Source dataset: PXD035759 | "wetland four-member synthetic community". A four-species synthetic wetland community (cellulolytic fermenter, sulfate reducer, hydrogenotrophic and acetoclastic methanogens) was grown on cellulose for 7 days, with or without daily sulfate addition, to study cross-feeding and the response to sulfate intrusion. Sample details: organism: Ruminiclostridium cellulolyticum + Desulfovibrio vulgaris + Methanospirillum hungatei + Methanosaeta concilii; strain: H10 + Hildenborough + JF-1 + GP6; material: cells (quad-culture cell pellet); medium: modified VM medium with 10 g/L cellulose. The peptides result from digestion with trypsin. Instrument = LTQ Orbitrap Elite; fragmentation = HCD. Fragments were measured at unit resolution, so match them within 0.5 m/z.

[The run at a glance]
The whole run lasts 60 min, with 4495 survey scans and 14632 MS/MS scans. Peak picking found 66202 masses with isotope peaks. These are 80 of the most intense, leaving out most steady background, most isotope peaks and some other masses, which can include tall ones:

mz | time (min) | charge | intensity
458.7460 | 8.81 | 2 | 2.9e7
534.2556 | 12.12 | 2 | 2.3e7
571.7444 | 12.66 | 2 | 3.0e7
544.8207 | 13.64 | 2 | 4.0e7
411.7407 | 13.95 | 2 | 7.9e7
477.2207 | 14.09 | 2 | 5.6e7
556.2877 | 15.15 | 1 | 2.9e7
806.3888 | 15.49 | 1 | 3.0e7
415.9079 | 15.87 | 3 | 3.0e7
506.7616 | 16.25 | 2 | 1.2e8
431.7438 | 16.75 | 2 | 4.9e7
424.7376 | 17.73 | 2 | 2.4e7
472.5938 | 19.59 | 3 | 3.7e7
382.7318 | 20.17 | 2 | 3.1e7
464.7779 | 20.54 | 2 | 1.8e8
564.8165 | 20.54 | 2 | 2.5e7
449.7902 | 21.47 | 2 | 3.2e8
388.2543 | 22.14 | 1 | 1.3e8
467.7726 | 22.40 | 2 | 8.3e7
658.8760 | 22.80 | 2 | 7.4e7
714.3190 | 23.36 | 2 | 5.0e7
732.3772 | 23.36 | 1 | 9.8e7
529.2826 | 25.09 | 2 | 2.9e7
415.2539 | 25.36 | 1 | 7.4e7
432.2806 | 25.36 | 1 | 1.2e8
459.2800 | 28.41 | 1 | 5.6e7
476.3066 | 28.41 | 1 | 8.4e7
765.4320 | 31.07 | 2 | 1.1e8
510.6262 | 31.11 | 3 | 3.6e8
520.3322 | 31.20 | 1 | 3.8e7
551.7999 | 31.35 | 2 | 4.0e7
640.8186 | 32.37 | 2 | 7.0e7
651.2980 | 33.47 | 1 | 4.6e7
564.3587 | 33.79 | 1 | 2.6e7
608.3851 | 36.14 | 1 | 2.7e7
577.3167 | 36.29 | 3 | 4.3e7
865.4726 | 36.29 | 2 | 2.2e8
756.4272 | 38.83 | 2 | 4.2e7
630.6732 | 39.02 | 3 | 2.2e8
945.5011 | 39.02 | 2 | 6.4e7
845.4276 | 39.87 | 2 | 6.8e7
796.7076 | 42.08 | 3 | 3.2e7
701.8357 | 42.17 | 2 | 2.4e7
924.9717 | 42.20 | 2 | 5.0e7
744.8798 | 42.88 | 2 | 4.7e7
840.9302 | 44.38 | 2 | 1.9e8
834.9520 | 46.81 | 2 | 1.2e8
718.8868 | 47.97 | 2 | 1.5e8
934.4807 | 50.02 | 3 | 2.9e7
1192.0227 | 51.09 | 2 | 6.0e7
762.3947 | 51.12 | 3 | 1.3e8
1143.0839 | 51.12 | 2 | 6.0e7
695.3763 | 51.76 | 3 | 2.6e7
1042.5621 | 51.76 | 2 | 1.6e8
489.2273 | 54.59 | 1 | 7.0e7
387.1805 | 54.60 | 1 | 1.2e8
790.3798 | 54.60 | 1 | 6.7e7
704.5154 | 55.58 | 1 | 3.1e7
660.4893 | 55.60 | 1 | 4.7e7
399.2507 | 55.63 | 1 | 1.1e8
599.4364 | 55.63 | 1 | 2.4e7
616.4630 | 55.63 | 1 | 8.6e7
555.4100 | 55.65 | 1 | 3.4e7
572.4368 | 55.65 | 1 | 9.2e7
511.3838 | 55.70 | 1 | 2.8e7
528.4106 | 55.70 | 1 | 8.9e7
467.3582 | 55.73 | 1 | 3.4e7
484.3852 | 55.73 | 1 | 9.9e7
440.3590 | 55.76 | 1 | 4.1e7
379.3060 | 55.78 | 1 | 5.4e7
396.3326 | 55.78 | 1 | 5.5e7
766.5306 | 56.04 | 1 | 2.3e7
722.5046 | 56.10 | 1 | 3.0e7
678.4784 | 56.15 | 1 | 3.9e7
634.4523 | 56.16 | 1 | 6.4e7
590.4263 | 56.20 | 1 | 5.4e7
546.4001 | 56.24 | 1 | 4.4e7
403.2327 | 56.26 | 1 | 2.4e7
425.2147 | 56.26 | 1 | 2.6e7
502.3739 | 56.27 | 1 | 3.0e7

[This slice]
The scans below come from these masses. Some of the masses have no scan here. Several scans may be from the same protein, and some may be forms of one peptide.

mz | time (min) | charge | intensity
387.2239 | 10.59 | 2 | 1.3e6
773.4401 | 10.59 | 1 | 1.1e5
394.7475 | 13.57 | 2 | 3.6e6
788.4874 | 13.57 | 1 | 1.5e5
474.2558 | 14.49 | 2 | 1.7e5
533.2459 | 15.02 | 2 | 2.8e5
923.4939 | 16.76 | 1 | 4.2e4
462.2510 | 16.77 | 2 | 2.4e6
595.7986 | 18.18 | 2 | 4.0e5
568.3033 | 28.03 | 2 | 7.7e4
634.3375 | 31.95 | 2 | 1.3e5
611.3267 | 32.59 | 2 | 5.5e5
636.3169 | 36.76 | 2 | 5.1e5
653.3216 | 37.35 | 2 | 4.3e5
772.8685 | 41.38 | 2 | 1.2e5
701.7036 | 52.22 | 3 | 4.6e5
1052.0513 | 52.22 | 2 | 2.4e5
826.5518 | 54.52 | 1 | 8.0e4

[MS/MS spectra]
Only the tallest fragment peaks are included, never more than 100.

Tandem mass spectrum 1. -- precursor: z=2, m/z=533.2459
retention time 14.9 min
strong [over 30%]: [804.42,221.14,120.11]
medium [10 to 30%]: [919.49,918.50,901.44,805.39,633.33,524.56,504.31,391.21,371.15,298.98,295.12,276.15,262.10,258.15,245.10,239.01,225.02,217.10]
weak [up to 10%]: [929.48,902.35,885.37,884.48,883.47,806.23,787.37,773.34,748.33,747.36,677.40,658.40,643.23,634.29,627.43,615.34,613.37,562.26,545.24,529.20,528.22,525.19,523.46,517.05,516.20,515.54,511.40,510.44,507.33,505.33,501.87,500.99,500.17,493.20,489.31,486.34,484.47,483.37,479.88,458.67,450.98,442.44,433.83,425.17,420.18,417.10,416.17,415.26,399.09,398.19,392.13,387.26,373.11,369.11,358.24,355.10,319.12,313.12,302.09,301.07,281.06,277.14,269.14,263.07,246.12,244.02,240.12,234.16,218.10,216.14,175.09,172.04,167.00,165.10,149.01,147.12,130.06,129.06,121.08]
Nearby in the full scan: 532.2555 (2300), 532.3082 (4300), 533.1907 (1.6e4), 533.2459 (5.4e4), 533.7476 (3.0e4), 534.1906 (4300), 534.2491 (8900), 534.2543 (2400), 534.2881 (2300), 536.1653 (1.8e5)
What each peak is:
m/z 147.12: y1
m/z 234.16: a2
m/z 245.10: b2-NH3
m/z 258.15: y2-H2O
m/z 262.10: b2
m/z 276.15: y2
m/z 301.07: b3-H2O
m/z 319.12: b3
m/z 391.21: y3
m/z 392.13: y3 M+1
m/z 416.17: b4-NH3
m/z 486.34: y4-H2O
m/z 504.31: y4
m/z 505.33: y4 M+1
m/z 524.56: precursor-H2O++
m/z 545.24: b5-NH3
m/z 562.26: b5
m/z 615.34: y5-H2O
m/z 633.33: y5
m/z 634.29: y5 M+1
m/z 747.36: y6
m/z 748.33: y6 M+1
m/z 773.34: b7-NH3
m/z 787.37: y7-NH3
m/z 804.42: y7
m/z 805.39: y7 M+1
m/z 901.44: b8-H2O or y8-NH3
m/z 918.50: y8
Leading candidate: FNGNELDEK
Posterior probability: 99%
Source protein: D-3-phosphoglycerate dehydrogenase (Ccel_1189, B8I0H1)

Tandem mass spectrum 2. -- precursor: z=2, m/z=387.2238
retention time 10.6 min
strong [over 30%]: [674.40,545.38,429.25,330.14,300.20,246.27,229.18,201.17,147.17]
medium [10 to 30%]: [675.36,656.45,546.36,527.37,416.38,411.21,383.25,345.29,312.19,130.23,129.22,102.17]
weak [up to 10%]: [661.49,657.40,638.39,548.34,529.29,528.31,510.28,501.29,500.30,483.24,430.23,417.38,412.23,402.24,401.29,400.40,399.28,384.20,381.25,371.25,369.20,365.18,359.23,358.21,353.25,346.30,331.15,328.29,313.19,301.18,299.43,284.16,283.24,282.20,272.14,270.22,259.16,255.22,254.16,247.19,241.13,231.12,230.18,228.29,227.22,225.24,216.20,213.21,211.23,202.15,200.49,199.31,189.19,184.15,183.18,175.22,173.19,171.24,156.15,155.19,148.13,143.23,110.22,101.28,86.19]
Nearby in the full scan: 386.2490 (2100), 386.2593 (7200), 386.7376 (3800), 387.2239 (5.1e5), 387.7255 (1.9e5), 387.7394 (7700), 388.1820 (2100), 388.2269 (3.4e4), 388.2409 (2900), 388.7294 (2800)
What each peak is:
m/z 129.22: y1-H2O
m/z 147.17: y1
m/z 201.17: a2
m/z 228.29: y2-H2O
m/z 229.18: b2
m/z 246.27: y2
m/z 328.29: y3-NH3
m/z 330.14: a3
m/z 345.29: y3
m/z 358.21: b3
m/z 359.23: b3 M+1
m/z 399.28: y4-NH3
m/z 400.40: y4-NH3 M+1
m/z 401.29: a4
m/z 411.21: b4-H2O
m/z 412.23: b4-H2O M+1
m/z 416.38: y4
m/z 417.38: y4 M+1
m/z 429.25: b4
m/z 430.23: b4 M+1
m/z 500.30: a5
m/z 510.28: b5-H2O
m/z 527.37: y5-H2O
m/z 545.38: y5
m/z 546.36: y5 M+1
m/z 656.45: y6-H2O
m/z 674.40: y6
m/z 675.36: y6 M+1
Leading candidate: VEEAVVK
Posterior probability: 99%
Source protein: Protein-export membrane protein SecF (secF, B8I6M7)

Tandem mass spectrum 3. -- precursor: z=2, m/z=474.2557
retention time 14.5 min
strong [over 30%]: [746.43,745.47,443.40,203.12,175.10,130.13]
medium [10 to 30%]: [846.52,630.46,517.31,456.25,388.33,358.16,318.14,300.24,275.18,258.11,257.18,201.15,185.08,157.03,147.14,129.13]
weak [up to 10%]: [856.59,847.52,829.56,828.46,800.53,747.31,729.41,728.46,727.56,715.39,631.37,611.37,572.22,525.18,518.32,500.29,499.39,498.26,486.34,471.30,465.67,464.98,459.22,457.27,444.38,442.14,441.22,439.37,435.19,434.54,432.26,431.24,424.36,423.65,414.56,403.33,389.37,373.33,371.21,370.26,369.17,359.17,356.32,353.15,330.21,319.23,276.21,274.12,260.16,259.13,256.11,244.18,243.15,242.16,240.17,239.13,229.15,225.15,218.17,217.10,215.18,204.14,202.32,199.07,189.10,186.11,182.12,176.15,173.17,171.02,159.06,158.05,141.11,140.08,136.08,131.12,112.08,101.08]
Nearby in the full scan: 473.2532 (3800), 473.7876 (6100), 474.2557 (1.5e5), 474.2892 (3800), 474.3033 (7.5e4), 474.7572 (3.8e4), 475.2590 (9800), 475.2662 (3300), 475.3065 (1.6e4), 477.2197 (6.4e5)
What each peak is:
m/z 129.13: y1-H2O
m/z 130.13: y1-NH3
m/z 147.14: y1
m/z 175.10: a2
m/z 185.08: b2-H2O
m/z 203.12: b2
m/z 257.18: y2-H2O
m/z 275.18: y2
m/z 300.24: b3-H2O
m/z 318.14: b3
m/z 370.26: y3-H2O
m/z 371.21: y3-NH3
m/z 388.33: y3
m/z 389.37: y3 M+1
m/z 431.24: b4
m/z 499.39: y4-H2O
m/z 517.31: y4
m/z 518.32: y4 M+1
m/z 630.46: y5
m/z 631.37: y5 M+1
m/z 745.47: y6
m/z 746.43: y6 M+1
m/z 828.46: y7-H2O
m/z 846.52: y7
m/z 847.52: y7 M+1
Leading candidate: TTDIELQK
Posterior probability: 99%
Source protein: ATP-dependent Clp protease ATP-binding subunit ClpX (clpX, B8I8F6)

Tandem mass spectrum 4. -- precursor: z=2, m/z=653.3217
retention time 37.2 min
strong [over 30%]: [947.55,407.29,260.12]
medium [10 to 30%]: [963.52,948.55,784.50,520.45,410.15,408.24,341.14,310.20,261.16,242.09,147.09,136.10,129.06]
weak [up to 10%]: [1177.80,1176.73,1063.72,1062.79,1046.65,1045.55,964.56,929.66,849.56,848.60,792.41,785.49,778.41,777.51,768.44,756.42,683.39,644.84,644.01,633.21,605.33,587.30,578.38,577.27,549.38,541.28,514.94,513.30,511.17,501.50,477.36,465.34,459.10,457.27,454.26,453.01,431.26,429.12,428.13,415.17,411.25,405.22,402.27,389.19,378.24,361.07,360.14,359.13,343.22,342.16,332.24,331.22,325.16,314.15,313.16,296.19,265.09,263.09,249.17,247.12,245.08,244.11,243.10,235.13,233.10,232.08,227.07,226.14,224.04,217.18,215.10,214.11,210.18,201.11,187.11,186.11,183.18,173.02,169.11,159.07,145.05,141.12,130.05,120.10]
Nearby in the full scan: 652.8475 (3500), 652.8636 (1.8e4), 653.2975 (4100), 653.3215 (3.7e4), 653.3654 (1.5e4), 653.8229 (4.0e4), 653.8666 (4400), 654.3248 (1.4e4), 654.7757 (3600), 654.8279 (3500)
What each peak is:
m/z 129.06: y1-H2O
m/z 136.10: imm. Y
m/z 145.05: a2
m/z 147.09: y1
m/z 173.02: b2
m/z 232.08: a3
m/z 242.09: b3-H2O
m/z 260.12: b3
m/z 310.20: y2
m/z 331.22: a4
m/z 341.14: b4-H2O
m/z 359.13: b4
m/z 407.29: y3
m/z 408.24: y3 M+1
m/z 520.45: y4
m/z 605.33: b6-H2O
m/z 683.39: y5
m/z 768.44: b7-H2O
m/z 784.50: y6
m/z 785.49: y6 M+1
m/z 947.55: y7
m/z 948.55: y7 M+1
m/z 1046.65: y8
Leading candidate: DGSVYTYIPYK
Posterior probability: 99%
Source protein: Alkyl hydroperoxide reductase/ Thiol specific antioxidant/ Mal allergen (Ccel_1661, B8I2L9)

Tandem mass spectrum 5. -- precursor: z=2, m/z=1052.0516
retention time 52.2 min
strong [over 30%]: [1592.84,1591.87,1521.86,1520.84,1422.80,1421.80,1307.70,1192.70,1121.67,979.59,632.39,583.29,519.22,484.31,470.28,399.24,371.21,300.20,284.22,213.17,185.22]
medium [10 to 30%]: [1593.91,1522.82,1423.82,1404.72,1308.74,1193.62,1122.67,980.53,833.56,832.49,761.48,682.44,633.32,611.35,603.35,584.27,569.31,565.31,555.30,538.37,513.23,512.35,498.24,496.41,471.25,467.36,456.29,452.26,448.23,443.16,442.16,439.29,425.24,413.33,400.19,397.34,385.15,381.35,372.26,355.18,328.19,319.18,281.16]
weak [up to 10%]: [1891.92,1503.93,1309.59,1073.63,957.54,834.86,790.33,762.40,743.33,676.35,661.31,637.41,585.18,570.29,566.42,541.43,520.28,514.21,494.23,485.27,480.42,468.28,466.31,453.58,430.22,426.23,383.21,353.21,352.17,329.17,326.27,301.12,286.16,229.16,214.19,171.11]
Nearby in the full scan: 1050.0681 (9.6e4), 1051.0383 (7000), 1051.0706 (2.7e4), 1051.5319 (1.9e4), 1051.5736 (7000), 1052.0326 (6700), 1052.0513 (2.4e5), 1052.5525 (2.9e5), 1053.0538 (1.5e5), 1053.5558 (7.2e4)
What each peak is:
m/z 185.22: a2
m/z 213.17: b2
m/z 284.22: b3
m/z 319.18: y3
m/z 381.35: b4-H2O
m/z 399.24: b4
m/z 400.19: b4 M+1
m/z 430.22: y4-H2O
m/z 448.23: y4
m/z 494.23: b5-H2O
m/z 512.35: b5
m/z 513.23: b5 M+1
m/z 519.22: y5
m/z 520.28: y5 M+1
m/z 555.30: a6
m/z 565.31: b6-H2O
m/z 583.29: b6
m/z 584.27: b6 M+1
m/z 632.39: y6
m/z 633.32: y6 M+1
m/z 682.44: b7
m/z 761.48: y7
m/z 762.40: y7 M+1
m/z 832.49: y8
m/z 833.56: y8 M+1
m/z 979.59: y9
m/z 980.53: y9 M+1
m/z 1121.67: y11
m/z 1122.67: y11 M+1
m/z 1192.70: y12
m/z 1193.62: y12 M+1
m/z 1307.70: y13
m/z 1308.74: y13 M+1
m/z 1404.72: y14-NH3
m/z 1421.80: y14
m/z 1422.80: y14 M+1
m/z 1503.93: y15-NH3
m/z 1520.84: y15
m/z 1521.86: y15 M+1
m/z 1591.87: y16
m/z 1592.84: y16 M+1
Leading candidate: VLADLAVNDAAAFAQ[+0.9840]LAETAK
Posterior probability: 98%
Source protein: Large ribosomal subunit protein bL20 (rplT, B8I169)

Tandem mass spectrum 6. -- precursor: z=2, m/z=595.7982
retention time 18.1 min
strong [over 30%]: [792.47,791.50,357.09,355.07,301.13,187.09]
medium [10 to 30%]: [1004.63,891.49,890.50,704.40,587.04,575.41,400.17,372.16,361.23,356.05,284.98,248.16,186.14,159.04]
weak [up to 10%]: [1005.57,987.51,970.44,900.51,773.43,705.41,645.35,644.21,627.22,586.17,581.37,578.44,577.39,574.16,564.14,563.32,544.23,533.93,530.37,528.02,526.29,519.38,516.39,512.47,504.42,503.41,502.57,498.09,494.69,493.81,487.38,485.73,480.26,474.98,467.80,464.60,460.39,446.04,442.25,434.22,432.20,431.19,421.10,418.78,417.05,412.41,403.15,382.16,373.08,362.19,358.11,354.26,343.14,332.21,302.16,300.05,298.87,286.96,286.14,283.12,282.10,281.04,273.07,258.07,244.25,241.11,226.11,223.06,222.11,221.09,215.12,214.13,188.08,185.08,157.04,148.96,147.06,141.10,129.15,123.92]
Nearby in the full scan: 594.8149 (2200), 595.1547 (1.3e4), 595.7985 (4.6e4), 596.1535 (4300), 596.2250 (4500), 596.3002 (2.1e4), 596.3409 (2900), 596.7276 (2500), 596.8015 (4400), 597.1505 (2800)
What each peak is:
m/z 129.15: y1-H2O
m/z 147.06: y1
m/z 159.04: a2
m/z 187.09: b2
m/z 248.16: y2
m/z 273.07: a3
m/z 283.12: b3-H2O
m/z 301.13: b3
m/z 361.23: y3
m/z 362.19: y3 M+1
m/z 372.16: a4
m/z 382.16: b4-H2O
m/z 400.17: b4
m/z 460.39: y4
m/z 575.41: y5
m/z 587.04: precursor-H2O++
m/z 704.40: y6
m/z 705.41: y6 M+1
m/z 773.43: y7-H2O
m/z 791.50: y7
m/z 792.47: y7 M+1
m/z 890.50: y8
m/z 891.49: y8 M+1
m/z 987.51: y9-NH3
m/z 1004.63: y9
m/z 1005.57: y9 M+1
Leading candidate: GENVSEDVITK
Posterior probability: 99%
Source protein: ABC-type Na+ efflux pump permease component-like protein (Ccel_1178, B8I035)

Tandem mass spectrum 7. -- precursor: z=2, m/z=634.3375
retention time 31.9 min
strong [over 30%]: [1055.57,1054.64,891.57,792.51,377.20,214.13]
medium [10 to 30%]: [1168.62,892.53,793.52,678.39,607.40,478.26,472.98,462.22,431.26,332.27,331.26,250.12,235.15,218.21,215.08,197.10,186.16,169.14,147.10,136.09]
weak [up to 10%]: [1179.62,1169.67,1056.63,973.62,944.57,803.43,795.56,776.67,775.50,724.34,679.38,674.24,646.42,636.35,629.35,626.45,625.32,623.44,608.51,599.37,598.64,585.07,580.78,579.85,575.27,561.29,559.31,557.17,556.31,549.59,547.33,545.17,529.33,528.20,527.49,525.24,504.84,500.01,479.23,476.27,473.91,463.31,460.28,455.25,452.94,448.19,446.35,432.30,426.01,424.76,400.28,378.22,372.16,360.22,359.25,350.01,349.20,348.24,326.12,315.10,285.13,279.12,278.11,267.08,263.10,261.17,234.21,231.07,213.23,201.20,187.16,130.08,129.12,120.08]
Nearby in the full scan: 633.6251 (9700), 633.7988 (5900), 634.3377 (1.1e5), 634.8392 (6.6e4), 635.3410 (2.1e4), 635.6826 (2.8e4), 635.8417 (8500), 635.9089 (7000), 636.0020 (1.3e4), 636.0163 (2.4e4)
What each peak is:
m/z 120.08: imm. F
m/z 129.12: y1-H2O
m/z 136.09: imm. Y
m/z 147.10: y1
m/z 186.16: a2
m/z 197.10: b2-NH3
m/z 201.20: y2-NH3
m/z 214.13: b2
m/z 218.21: y2
m/z 331.26: y3
m/z 359.25: b3-H2O
m/z 360.22: b3-NH3
m/z 377.20: b3
m/z 378.22: b3 M+1
m/z 448.19: a4
m/z 460.28: y4-H2O
m/z 476.27: b4
m/z 478.26: y4
m/z 479.23: y4 M+1
m/z 607.40: y5
m/z 608.51: y5 M+1
m/z 678.39: y6
m/z 679.38: y6 M+1
m/z 775.50: y7-NH3
m/z 776.67: y7-NH3 M+1
m/z 792.51: y7
m/z 793.52: y7 M+1
m/z 891.57: y8
m/z 892.53: y8 M+1
m/z 1054.64: y9
m/z 1055.57: y9 M+1
m/z 1168.62: y10
m/z 1169.67: y10 M+1
Leading candidate: VNYVNAEFIAK
Posterior probability: 99%
Source protein: D-3-phosphoglycerate dehydrogenase (Ccel_1189, B8I0H1)

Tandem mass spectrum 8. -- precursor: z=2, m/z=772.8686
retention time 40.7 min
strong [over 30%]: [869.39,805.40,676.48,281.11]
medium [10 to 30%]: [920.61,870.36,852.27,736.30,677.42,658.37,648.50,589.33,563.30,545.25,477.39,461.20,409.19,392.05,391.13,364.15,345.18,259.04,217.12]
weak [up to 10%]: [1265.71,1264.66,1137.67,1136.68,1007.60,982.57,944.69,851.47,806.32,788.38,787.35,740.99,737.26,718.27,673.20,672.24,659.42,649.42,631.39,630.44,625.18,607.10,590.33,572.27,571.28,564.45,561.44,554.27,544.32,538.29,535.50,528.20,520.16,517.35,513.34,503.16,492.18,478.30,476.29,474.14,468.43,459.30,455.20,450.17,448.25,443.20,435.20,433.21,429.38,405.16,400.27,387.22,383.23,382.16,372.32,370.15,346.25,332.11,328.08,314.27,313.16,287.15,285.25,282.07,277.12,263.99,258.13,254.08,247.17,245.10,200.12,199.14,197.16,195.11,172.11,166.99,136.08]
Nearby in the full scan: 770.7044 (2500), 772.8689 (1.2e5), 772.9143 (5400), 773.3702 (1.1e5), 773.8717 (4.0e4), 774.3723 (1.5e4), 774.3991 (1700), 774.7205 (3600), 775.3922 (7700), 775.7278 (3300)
What each peak is: none made
Leading candidate: not identified

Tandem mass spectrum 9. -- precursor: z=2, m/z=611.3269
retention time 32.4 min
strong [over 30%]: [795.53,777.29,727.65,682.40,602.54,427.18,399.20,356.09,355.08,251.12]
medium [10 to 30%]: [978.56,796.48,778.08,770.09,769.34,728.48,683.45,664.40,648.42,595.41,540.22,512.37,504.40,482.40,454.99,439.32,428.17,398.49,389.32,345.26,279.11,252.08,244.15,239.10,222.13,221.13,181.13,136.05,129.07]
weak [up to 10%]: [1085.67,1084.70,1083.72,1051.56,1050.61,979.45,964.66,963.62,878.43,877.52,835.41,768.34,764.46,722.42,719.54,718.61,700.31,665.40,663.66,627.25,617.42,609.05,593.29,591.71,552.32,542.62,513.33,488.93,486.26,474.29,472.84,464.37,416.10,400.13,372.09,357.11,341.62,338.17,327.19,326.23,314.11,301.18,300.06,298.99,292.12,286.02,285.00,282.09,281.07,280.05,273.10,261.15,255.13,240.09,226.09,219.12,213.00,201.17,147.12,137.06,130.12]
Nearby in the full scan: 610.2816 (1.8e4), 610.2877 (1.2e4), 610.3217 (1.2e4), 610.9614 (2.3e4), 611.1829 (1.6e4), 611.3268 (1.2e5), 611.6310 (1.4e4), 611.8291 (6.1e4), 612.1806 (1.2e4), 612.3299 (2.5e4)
What each peak is:
m/z 129.07: y1-H2O
m/z 147.12: y1
m/z 181.13: b2-H2O
m/z 226.09: y2-H2O
m/z 244.15: y2
m/z 314.11: b3
m/z 327.19: y3-H2O
m/z 345.26: y3
m/z 398.49: y7++
m/z 399.20: a4
m/z 427.18: b4
m/z 428.17: b4 M+1
m/z 454.99: y8++
m/z 482.40: y4
m/z 512.37: y9++ or a5
m/z 540.22: b5
m/z 595.41: y5
m/z 602.54: precursor-H2O++
m/z 627.25: b6
m/z 664.40: y6-H2O
m/z 682.40: y6
m/z 683.45: y6 M+1
m/z 722.42: b7-H2O
m/z 795.53: y7
m/z 796.48: y7 M+1
m/z 877.52: b8
m/z 878.43: b8 M+1
m/z 978.56: b9
m/z 979.45: b9 M+1
Leading candidate: [-17.0265]-QSDLISLHTPK
Posterior probability: 99%
Source protein: D-3-phosphoglycerate dehydrogenase (Ccel_1189, B8I0H1)

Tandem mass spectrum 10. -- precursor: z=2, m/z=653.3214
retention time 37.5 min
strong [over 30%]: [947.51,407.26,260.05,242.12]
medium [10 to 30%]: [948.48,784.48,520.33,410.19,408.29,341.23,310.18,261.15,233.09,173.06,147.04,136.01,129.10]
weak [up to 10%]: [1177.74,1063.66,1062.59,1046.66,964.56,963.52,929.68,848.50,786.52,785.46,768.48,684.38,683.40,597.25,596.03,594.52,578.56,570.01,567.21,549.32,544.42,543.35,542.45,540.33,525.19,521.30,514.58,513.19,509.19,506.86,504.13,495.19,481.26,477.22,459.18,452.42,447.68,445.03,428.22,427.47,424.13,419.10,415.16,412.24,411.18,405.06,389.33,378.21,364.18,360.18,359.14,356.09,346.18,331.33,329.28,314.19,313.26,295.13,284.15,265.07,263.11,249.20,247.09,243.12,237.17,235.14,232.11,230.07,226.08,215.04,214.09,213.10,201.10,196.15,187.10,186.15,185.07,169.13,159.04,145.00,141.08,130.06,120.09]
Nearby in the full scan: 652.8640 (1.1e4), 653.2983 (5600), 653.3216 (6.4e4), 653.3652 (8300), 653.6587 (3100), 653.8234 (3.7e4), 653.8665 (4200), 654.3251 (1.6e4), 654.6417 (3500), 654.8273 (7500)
The same precursor as scan 4 and at about the same time. Shared peaks include that scan's y1, y2, y3, y4, y5, y6, y7 and y8.
What each peak is:
m/z 129.10: y1-H2O
m/z 136.01: imm. Y
m/z 145.00: a2
m/z 147.04: y1
m/z 173.06: b2
m/z 232.11: a3
m/z 242.12: b3-H2O
m/z 260.05: b3
m/z 310.18: y2
m/z 341.23: b4-H2O
m/z 359.14: b4
m/z 407.26: y3
m/z 408.29: y3 M+1
m/z 504.13: b5-H2O
m/z 520.33: y4
m/z 521.30: y4 M+1
m/z 683.40: y5
m/z 684.38: y5 M+1
m/z 784.48: y6
m/z 785.46: y6 M+1
m/z 947.51: y7
m/z 948.48: y7 M+1
m/z 1046.66: y8
Leading candidate: DGSVYTYIPYK
Posterior probability: 99%
Source protein: Alkyl hydroperoxide reductase/ Thiol specific antioxidant/ Mal allergen (Ccel_1661, B8I2L9)

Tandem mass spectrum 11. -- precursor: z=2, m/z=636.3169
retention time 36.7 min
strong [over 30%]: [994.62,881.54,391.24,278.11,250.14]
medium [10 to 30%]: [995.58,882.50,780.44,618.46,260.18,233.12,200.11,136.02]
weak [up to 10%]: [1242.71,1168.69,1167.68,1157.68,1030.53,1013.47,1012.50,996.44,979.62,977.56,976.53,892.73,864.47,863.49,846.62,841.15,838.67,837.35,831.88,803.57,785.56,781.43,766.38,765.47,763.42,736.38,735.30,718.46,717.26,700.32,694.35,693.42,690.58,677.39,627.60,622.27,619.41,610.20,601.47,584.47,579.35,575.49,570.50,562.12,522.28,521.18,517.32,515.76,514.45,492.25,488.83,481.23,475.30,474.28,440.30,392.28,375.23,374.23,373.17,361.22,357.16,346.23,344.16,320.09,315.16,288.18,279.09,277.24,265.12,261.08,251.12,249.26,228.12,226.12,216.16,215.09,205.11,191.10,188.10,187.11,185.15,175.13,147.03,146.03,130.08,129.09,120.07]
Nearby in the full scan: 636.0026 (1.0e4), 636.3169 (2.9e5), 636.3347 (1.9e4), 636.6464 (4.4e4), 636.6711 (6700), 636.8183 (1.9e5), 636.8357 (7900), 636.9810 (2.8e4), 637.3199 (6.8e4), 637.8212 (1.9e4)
What each peak is:
m/z 120.07: imm. F
m/z 136.02: imm. Y
m/z 250.14: a2
m/z 260.18: b2-H2O or y2
m/z 278.11: b2
m/z 357.16: y3-H2O
m/z 373.17: b3-H2O
m/z 375.23: y3
m/z 391.24: b3
m/z 392.28: b3 M+1
m/z 474.28: b4-H2O
m/z 475.30: b4-NH3
m/z 492.25: b4
m/z 522.28: y4
m/z 579.35: y5 or b5
m/z 693.42: y6
m/z 694.35: y6 M+1
m/z 780.44: y7
m/z 781.43: y7 M+1
m/z 863.49: y8-H2O
m/z 864.47: y8-NH3
m/z 881.54: y8
m/z 882.50: y8 M+1
m/z 976.53: y9-H2O
m/z 994.62: y9
m/z 995.58: y9 M+1
m/z 1012.50: b9
m/z 1013.47: b9 M+1
Leading candidate: NYLTSNGFDLK
Posterior probability: 99%
Source protein: Alkyl hydroperoxide reductase/ Thiol specific antioxidant/ Mal allergen (Ccel_1661, B8I2L9)

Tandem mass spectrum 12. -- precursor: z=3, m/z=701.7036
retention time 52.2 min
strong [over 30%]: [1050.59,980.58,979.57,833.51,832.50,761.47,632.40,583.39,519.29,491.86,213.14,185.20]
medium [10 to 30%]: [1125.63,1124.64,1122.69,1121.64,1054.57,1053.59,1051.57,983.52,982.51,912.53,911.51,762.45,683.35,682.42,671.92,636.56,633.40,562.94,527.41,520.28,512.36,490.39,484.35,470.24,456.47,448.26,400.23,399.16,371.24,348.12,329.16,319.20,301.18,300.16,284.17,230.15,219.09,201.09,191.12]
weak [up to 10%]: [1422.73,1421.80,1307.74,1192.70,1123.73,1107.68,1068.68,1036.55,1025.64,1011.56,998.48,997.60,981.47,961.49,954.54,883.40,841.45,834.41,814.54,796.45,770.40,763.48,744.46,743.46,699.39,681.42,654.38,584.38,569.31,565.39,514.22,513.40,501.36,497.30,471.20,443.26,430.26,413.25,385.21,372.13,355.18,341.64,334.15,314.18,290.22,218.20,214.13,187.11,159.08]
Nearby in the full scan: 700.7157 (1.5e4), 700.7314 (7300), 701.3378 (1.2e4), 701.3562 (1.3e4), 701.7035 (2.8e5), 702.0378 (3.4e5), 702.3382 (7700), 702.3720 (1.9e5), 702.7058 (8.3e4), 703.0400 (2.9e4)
The same neutral mass as scan 5, in a different charge state and at about the same time. The peaks in common include that scan's y6, y7, y8, y9, y11, y12, y13 and y14.
What each peak is:
m/z 185.20: a2
m/z 213.14: b2
m/z 218.20: y2
m/z 284.17: b3
m/z 319.20: y3
m/z 371.24: a4
m/z 399.16: b4
m/z 430.26: y4-H2O
m/z 448.26: y4
m/z 456.47: b9++
m/z 484.35: a5
m/z 490.39: y9++
m/z 491.86: b10++
m/z 501.36: y5-H2O
m/z 512.36: b5
m/z 513.40: b5 M+1
m/z 519.29: y5
m/z 520.28: y5 M+1
m/z 527.41: b11++
m/z 562.94: b12++
m/z 565.39: b6-H2O
m/z 583.39: b6
m/z 584.38: b6 M+1
m/z 632.40: y6
m/z 633.40: y6 M+1
m/z 636.56: b13++
m/z 671.92: b14++
m/z 682.42: b7
m/z 683.35: b7 M+1
m/z 743.46: y7-H2O
m/z 761.47: y7
m/z 762.45: y7 M+1
m/z 814.54: y8-H2O
m/z 832.50: y8
m/z 833.51: y8 M+1
m/z 911.51: b9
m/z 912.53: b9 M+1
m/z 961.49: y9-H2O
m/z 979.57: y9
m/z 980.58: y9 M+1
m/z 982.51: b10
m/z 983.52: b10 M+1
m/z 1036.55: b11-NH3
m/z 1050.59: y10
m/z 1051.57: y10 M+1
m/z 1053.59: b11
m/z 1054.57: b11 M+1
m/z 1121.64: y11
m/z 1122.69: y11 M+1
m/z 1124.64: b12
m/z 1125.63: b12 M+1
m/z 1192.70: y12
m/z 1307.74: y13
m/z 1421.80: y14
m/z 1422.73: y14 M+1
Leading candidate: VLADLAVNDAAAFAQ[+0.9840]LAETAK
Posterior probability: 98%
Source protein: Large ribosomal subunit protein bL20 (rplT, B8I169)

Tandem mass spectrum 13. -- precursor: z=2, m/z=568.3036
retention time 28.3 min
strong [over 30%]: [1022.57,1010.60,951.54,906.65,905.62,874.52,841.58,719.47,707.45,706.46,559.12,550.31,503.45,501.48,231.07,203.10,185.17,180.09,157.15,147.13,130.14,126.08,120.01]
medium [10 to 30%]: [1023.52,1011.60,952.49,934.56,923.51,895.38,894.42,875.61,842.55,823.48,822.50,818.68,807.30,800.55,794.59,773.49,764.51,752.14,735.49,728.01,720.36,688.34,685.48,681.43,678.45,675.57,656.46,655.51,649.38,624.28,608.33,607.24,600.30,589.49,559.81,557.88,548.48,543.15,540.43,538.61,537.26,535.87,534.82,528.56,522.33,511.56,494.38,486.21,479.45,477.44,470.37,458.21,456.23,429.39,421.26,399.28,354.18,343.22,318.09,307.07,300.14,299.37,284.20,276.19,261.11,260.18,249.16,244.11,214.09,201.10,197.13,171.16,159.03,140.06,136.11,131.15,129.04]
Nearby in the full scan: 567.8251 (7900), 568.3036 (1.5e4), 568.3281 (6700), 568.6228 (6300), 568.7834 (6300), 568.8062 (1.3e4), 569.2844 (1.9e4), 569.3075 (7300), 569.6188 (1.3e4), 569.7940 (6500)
What each peak is:
m/z 136.11: imm. Y
m/z 147.13: y1
m/z 157.15: a2
m/z 185.17: b2
m/z 260.18: y2
m/z 486.21: b5
m/z 537.26: y4
m/z 559.12: precursor-H2O++
m/z 707.45: y6
m/z 822.50: y7
m/z 951.54: y8
m/z 952.49: y8 M+1
m/z 1022.57: y9
m/z 1023.52: y9 M+1
Leading candidate: IAEDGINYLK
Posterior probability: 95%
Source protein: D-3-phosphoglycerate dehydrogenase (Ccel_1189, B8I0H1)

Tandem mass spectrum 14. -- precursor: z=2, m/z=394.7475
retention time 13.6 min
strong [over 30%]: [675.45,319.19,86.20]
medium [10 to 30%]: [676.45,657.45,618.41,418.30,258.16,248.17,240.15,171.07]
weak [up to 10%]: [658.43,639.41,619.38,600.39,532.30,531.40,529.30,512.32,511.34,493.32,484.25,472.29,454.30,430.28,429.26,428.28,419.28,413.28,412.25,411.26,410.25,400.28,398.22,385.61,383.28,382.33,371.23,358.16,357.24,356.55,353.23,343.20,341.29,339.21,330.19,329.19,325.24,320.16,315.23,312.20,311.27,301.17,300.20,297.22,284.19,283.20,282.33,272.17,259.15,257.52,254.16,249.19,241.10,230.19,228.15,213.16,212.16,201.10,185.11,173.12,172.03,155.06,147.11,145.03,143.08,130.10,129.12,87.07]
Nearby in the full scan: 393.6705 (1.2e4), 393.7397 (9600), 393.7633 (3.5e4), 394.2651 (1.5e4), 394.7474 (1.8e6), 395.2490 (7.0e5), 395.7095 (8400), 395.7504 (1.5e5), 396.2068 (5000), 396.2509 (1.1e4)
What each peak is:
m/z 129.12: y1-H2O
m/z 143.08: a2
m/z 147.11: y1
m/z 171.07: b2
m/z 240.15: b3-H2O
m/z 248.17: y2
m/z 258.16: b3
m/z 319.19: y3
m/z 329.19: y7-H2O++
m/z 353.23: b4-H2O
m/z 371.23: b4
m/z 400.28: y4-H2O
m/z 418.30: y4
m/z 419.28: y4 M+1
m/z 531.40: y5
m/z 532.30: y5 M+1
m/z 618.41: y6
m/z 619.38: y6 M+1
m/z 657.45: y7-H2O
m/z 675.45: y7
m/z 676.45: y7 M+1
Leading candidate: IGSIVATK
Posterior probability: 99%
Source protein: D-3-phosphoglycerate dehydrogenase (Ccel_1189, B8I0H1)

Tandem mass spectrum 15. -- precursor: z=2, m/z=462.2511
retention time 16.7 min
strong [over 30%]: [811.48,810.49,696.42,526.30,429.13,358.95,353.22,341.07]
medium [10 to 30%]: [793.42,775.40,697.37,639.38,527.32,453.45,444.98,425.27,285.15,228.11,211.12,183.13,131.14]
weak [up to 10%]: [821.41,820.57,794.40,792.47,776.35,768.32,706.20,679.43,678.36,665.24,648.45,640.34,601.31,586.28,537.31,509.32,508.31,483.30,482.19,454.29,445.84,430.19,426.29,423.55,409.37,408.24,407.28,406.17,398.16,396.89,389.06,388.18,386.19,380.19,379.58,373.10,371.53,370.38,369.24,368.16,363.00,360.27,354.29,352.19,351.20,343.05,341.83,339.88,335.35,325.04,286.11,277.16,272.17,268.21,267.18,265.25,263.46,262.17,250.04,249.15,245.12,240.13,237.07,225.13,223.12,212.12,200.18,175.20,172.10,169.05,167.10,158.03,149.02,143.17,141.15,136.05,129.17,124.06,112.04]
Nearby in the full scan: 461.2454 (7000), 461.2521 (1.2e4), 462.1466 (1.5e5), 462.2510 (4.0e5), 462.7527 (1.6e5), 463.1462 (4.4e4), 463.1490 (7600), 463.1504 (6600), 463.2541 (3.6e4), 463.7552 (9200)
What each peak is:
m/z 136.05: imm. Y
m/z 175.20: y1
m/z 200.18: a2
m/z 211.12: b2-NH3
m/z 228.11: b2
m/z 245.12: y2-NH3
m/z 262.17: y2
m/z 267.18: b3-H2O
m/z 285.15: b3
m/z 380.19: b4-H2O
m/z 407.28: y3-H2O
m/z 408.24: y3-NH3
m/z 425.27: y3
m/z 426.29: y3 M+1
m/z 453.45: precursor-H2O++
m/z 509.32: y4-NH3
m/z 526.30: y4
m/z 527.32: y4 M+1
m/z 639.38: y5
m/z 640.34: y5 M+1
m/z 678.36: y6-H2O
m/z 696.42: y6
m/z 697.37: y6 M+1
m/z 793.42: y7-NH3
m/z 794.40: y7-NH3 M+1
m/z 810.49: y7
m/z 811.48: y7 M+1
Leading candidate: INGLTYSR
Posterior probability: 99%
Source protein: Large ribosomal subunit protein bL20 (rplT, B8I169)

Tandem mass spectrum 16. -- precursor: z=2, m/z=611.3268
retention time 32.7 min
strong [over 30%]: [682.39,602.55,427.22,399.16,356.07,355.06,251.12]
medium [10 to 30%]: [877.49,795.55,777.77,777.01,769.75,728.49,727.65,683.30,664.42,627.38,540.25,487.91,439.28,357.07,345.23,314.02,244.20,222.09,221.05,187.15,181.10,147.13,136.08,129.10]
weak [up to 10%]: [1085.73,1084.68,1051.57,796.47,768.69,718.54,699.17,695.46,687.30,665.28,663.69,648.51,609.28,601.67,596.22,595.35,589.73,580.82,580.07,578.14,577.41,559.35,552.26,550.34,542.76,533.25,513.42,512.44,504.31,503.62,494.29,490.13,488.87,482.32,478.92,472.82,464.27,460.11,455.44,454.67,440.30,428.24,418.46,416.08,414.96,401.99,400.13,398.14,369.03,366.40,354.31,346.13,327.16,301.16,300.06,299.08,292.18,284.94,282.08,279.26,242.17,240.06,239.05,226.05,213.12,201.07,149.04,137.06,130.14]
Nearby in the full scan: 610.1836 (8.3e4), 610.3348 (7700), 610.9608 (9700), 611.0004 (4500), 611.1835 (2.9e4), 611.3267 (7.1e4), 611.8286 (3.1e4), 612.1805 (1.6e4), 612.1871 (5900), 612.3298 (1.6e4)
The same precursor as scan 9 and at about the same time. Shared peaks include that scan's b8, y1, y2, y3, y4, y5, y6 and y7.
What each peak is:
m/z 129.10: y1-H2O
m/z 147.13: y1
m/z 181.10: b2-H2O
m/z 244.20: y2
m/z 314.02: b3
m/z 345.23: y3
m/z 399.16: a4
m/z 427.22: b4
m/z 428.24: b4 M+1
m/z 439.28: b8++
m/z 464.27: y4-H2O
m/z 482.32: y4
m/z 512.44: y9++
m/z 540.25: b5
m/z 577.41: y5-H2O
m/z 595.35: y5
m/z 602.55: precursor-H2O++
m/z 609.28: b6-H2O
m/z 627.38: b6
m/z 664.42: y6-H2O
m/z 665.28: y6-H2O M+1
m/z 682.39: y6
m/z 683.30: y6 M+1
m/z 795.55: y7
m/z 796.47: y7 M+1
m/z 877.49: b8
Leading candidate: [-17.0265]-QSDLISLHTPK
Posterior probability: 99%
Source protein: D-3-phosphoglycerate dehydrogenase (Ccel_1189, B8I0H1)

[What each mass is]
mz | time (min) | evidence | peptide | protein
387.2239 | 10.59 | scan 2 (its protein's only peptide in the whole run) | VEEAVVK | secF (rests on one peptide)
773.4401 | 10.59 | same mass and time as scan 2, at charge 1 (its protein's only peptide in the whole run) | VEEAVVK | secF (rests on one peptide)
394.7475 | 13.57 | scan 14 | IGSIVATK | D-3-phosphoglycerate dehydrogenase (B8I0H1)
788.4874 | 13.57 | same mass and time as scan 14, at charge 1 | IGSIVATK | D-3-phosphoglycerate dehydrogenase (B8I0H1)
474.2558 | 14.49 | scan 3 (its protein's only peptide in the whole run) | TTDIELQK | clpX (rests on one peptide)
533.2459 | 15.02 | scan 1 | FNGNELDEK | D-3-phosphoglycerate dehydrogenase (B8I0H1)
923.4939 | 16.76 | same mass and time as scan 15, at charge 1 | INGLTYSR | rplT
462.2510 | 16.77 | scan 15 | INGLTYSR | rplT
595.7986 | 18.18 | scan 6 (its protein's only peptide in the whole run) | GENVSEDVITK | ABC-type Na+ efflux pump permease component-like protein (B8I035) (rests on one peptide)
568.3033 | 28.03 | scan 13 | IAEDGINYLK | D-3-phosphoglycerate dehydrogenase (B8I0H1)
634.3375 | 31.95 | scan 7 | VNYVNAEFIAK | D-3-phosphoglycerate dehydrogenase (B8I0H1)
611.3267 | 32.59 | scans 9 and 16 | [-17.0265]-QSDLISLHTPK | D-3-phosphoglycerate dehydrogenase (B8I0H1)
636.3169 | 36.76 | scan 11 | NYLTSNGFDLK | Alkyl hydroperoxide reductase/ Thiol specific antioxidant/ Mal allergen (B8I2L9)
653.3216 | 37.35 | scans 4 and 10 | DGSVYTYIPYK | Alkyl hydroperoxide reductase/ Thiol specific antioxidant/ Mal allergen (B8I2L9)
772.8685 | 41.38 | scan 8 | unassigned | -
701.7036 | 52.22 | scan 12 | VLADLAVNDAAAFAQ[+0.9840]LAETAK | rplT
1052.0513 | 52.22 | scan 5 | VLADLAVNDAAAFAQ[+0.9840]LAETAK | rplT
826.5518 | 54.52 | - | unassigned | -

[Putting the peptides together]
- Scans 1, 7, 9, 13, 14 and 16: 5 peptides of D-3-phosphoglycerate dehydrogenase (Ccel_1189, B8I0H1). These scans cover residues 9-18, 133-141, 151-158, 195-205 and 391-401 of its 535 residues.
- Scans 4, 10 and 11: 2 peptides of Alkyl hydroperoxide reductase/ Thiol specific antioxidant/ Mal allergen (Ccel_1661, B8I2L9). These scans cover residues 125-135 and 162-172 of its 192 residues.
- Scans 5, 12 and 15: 2 peptides of Large ribosomal subunit protein bL20 (rplT, B8I169). These scans cover residues 71-78 and 94-114 of its 117 residues.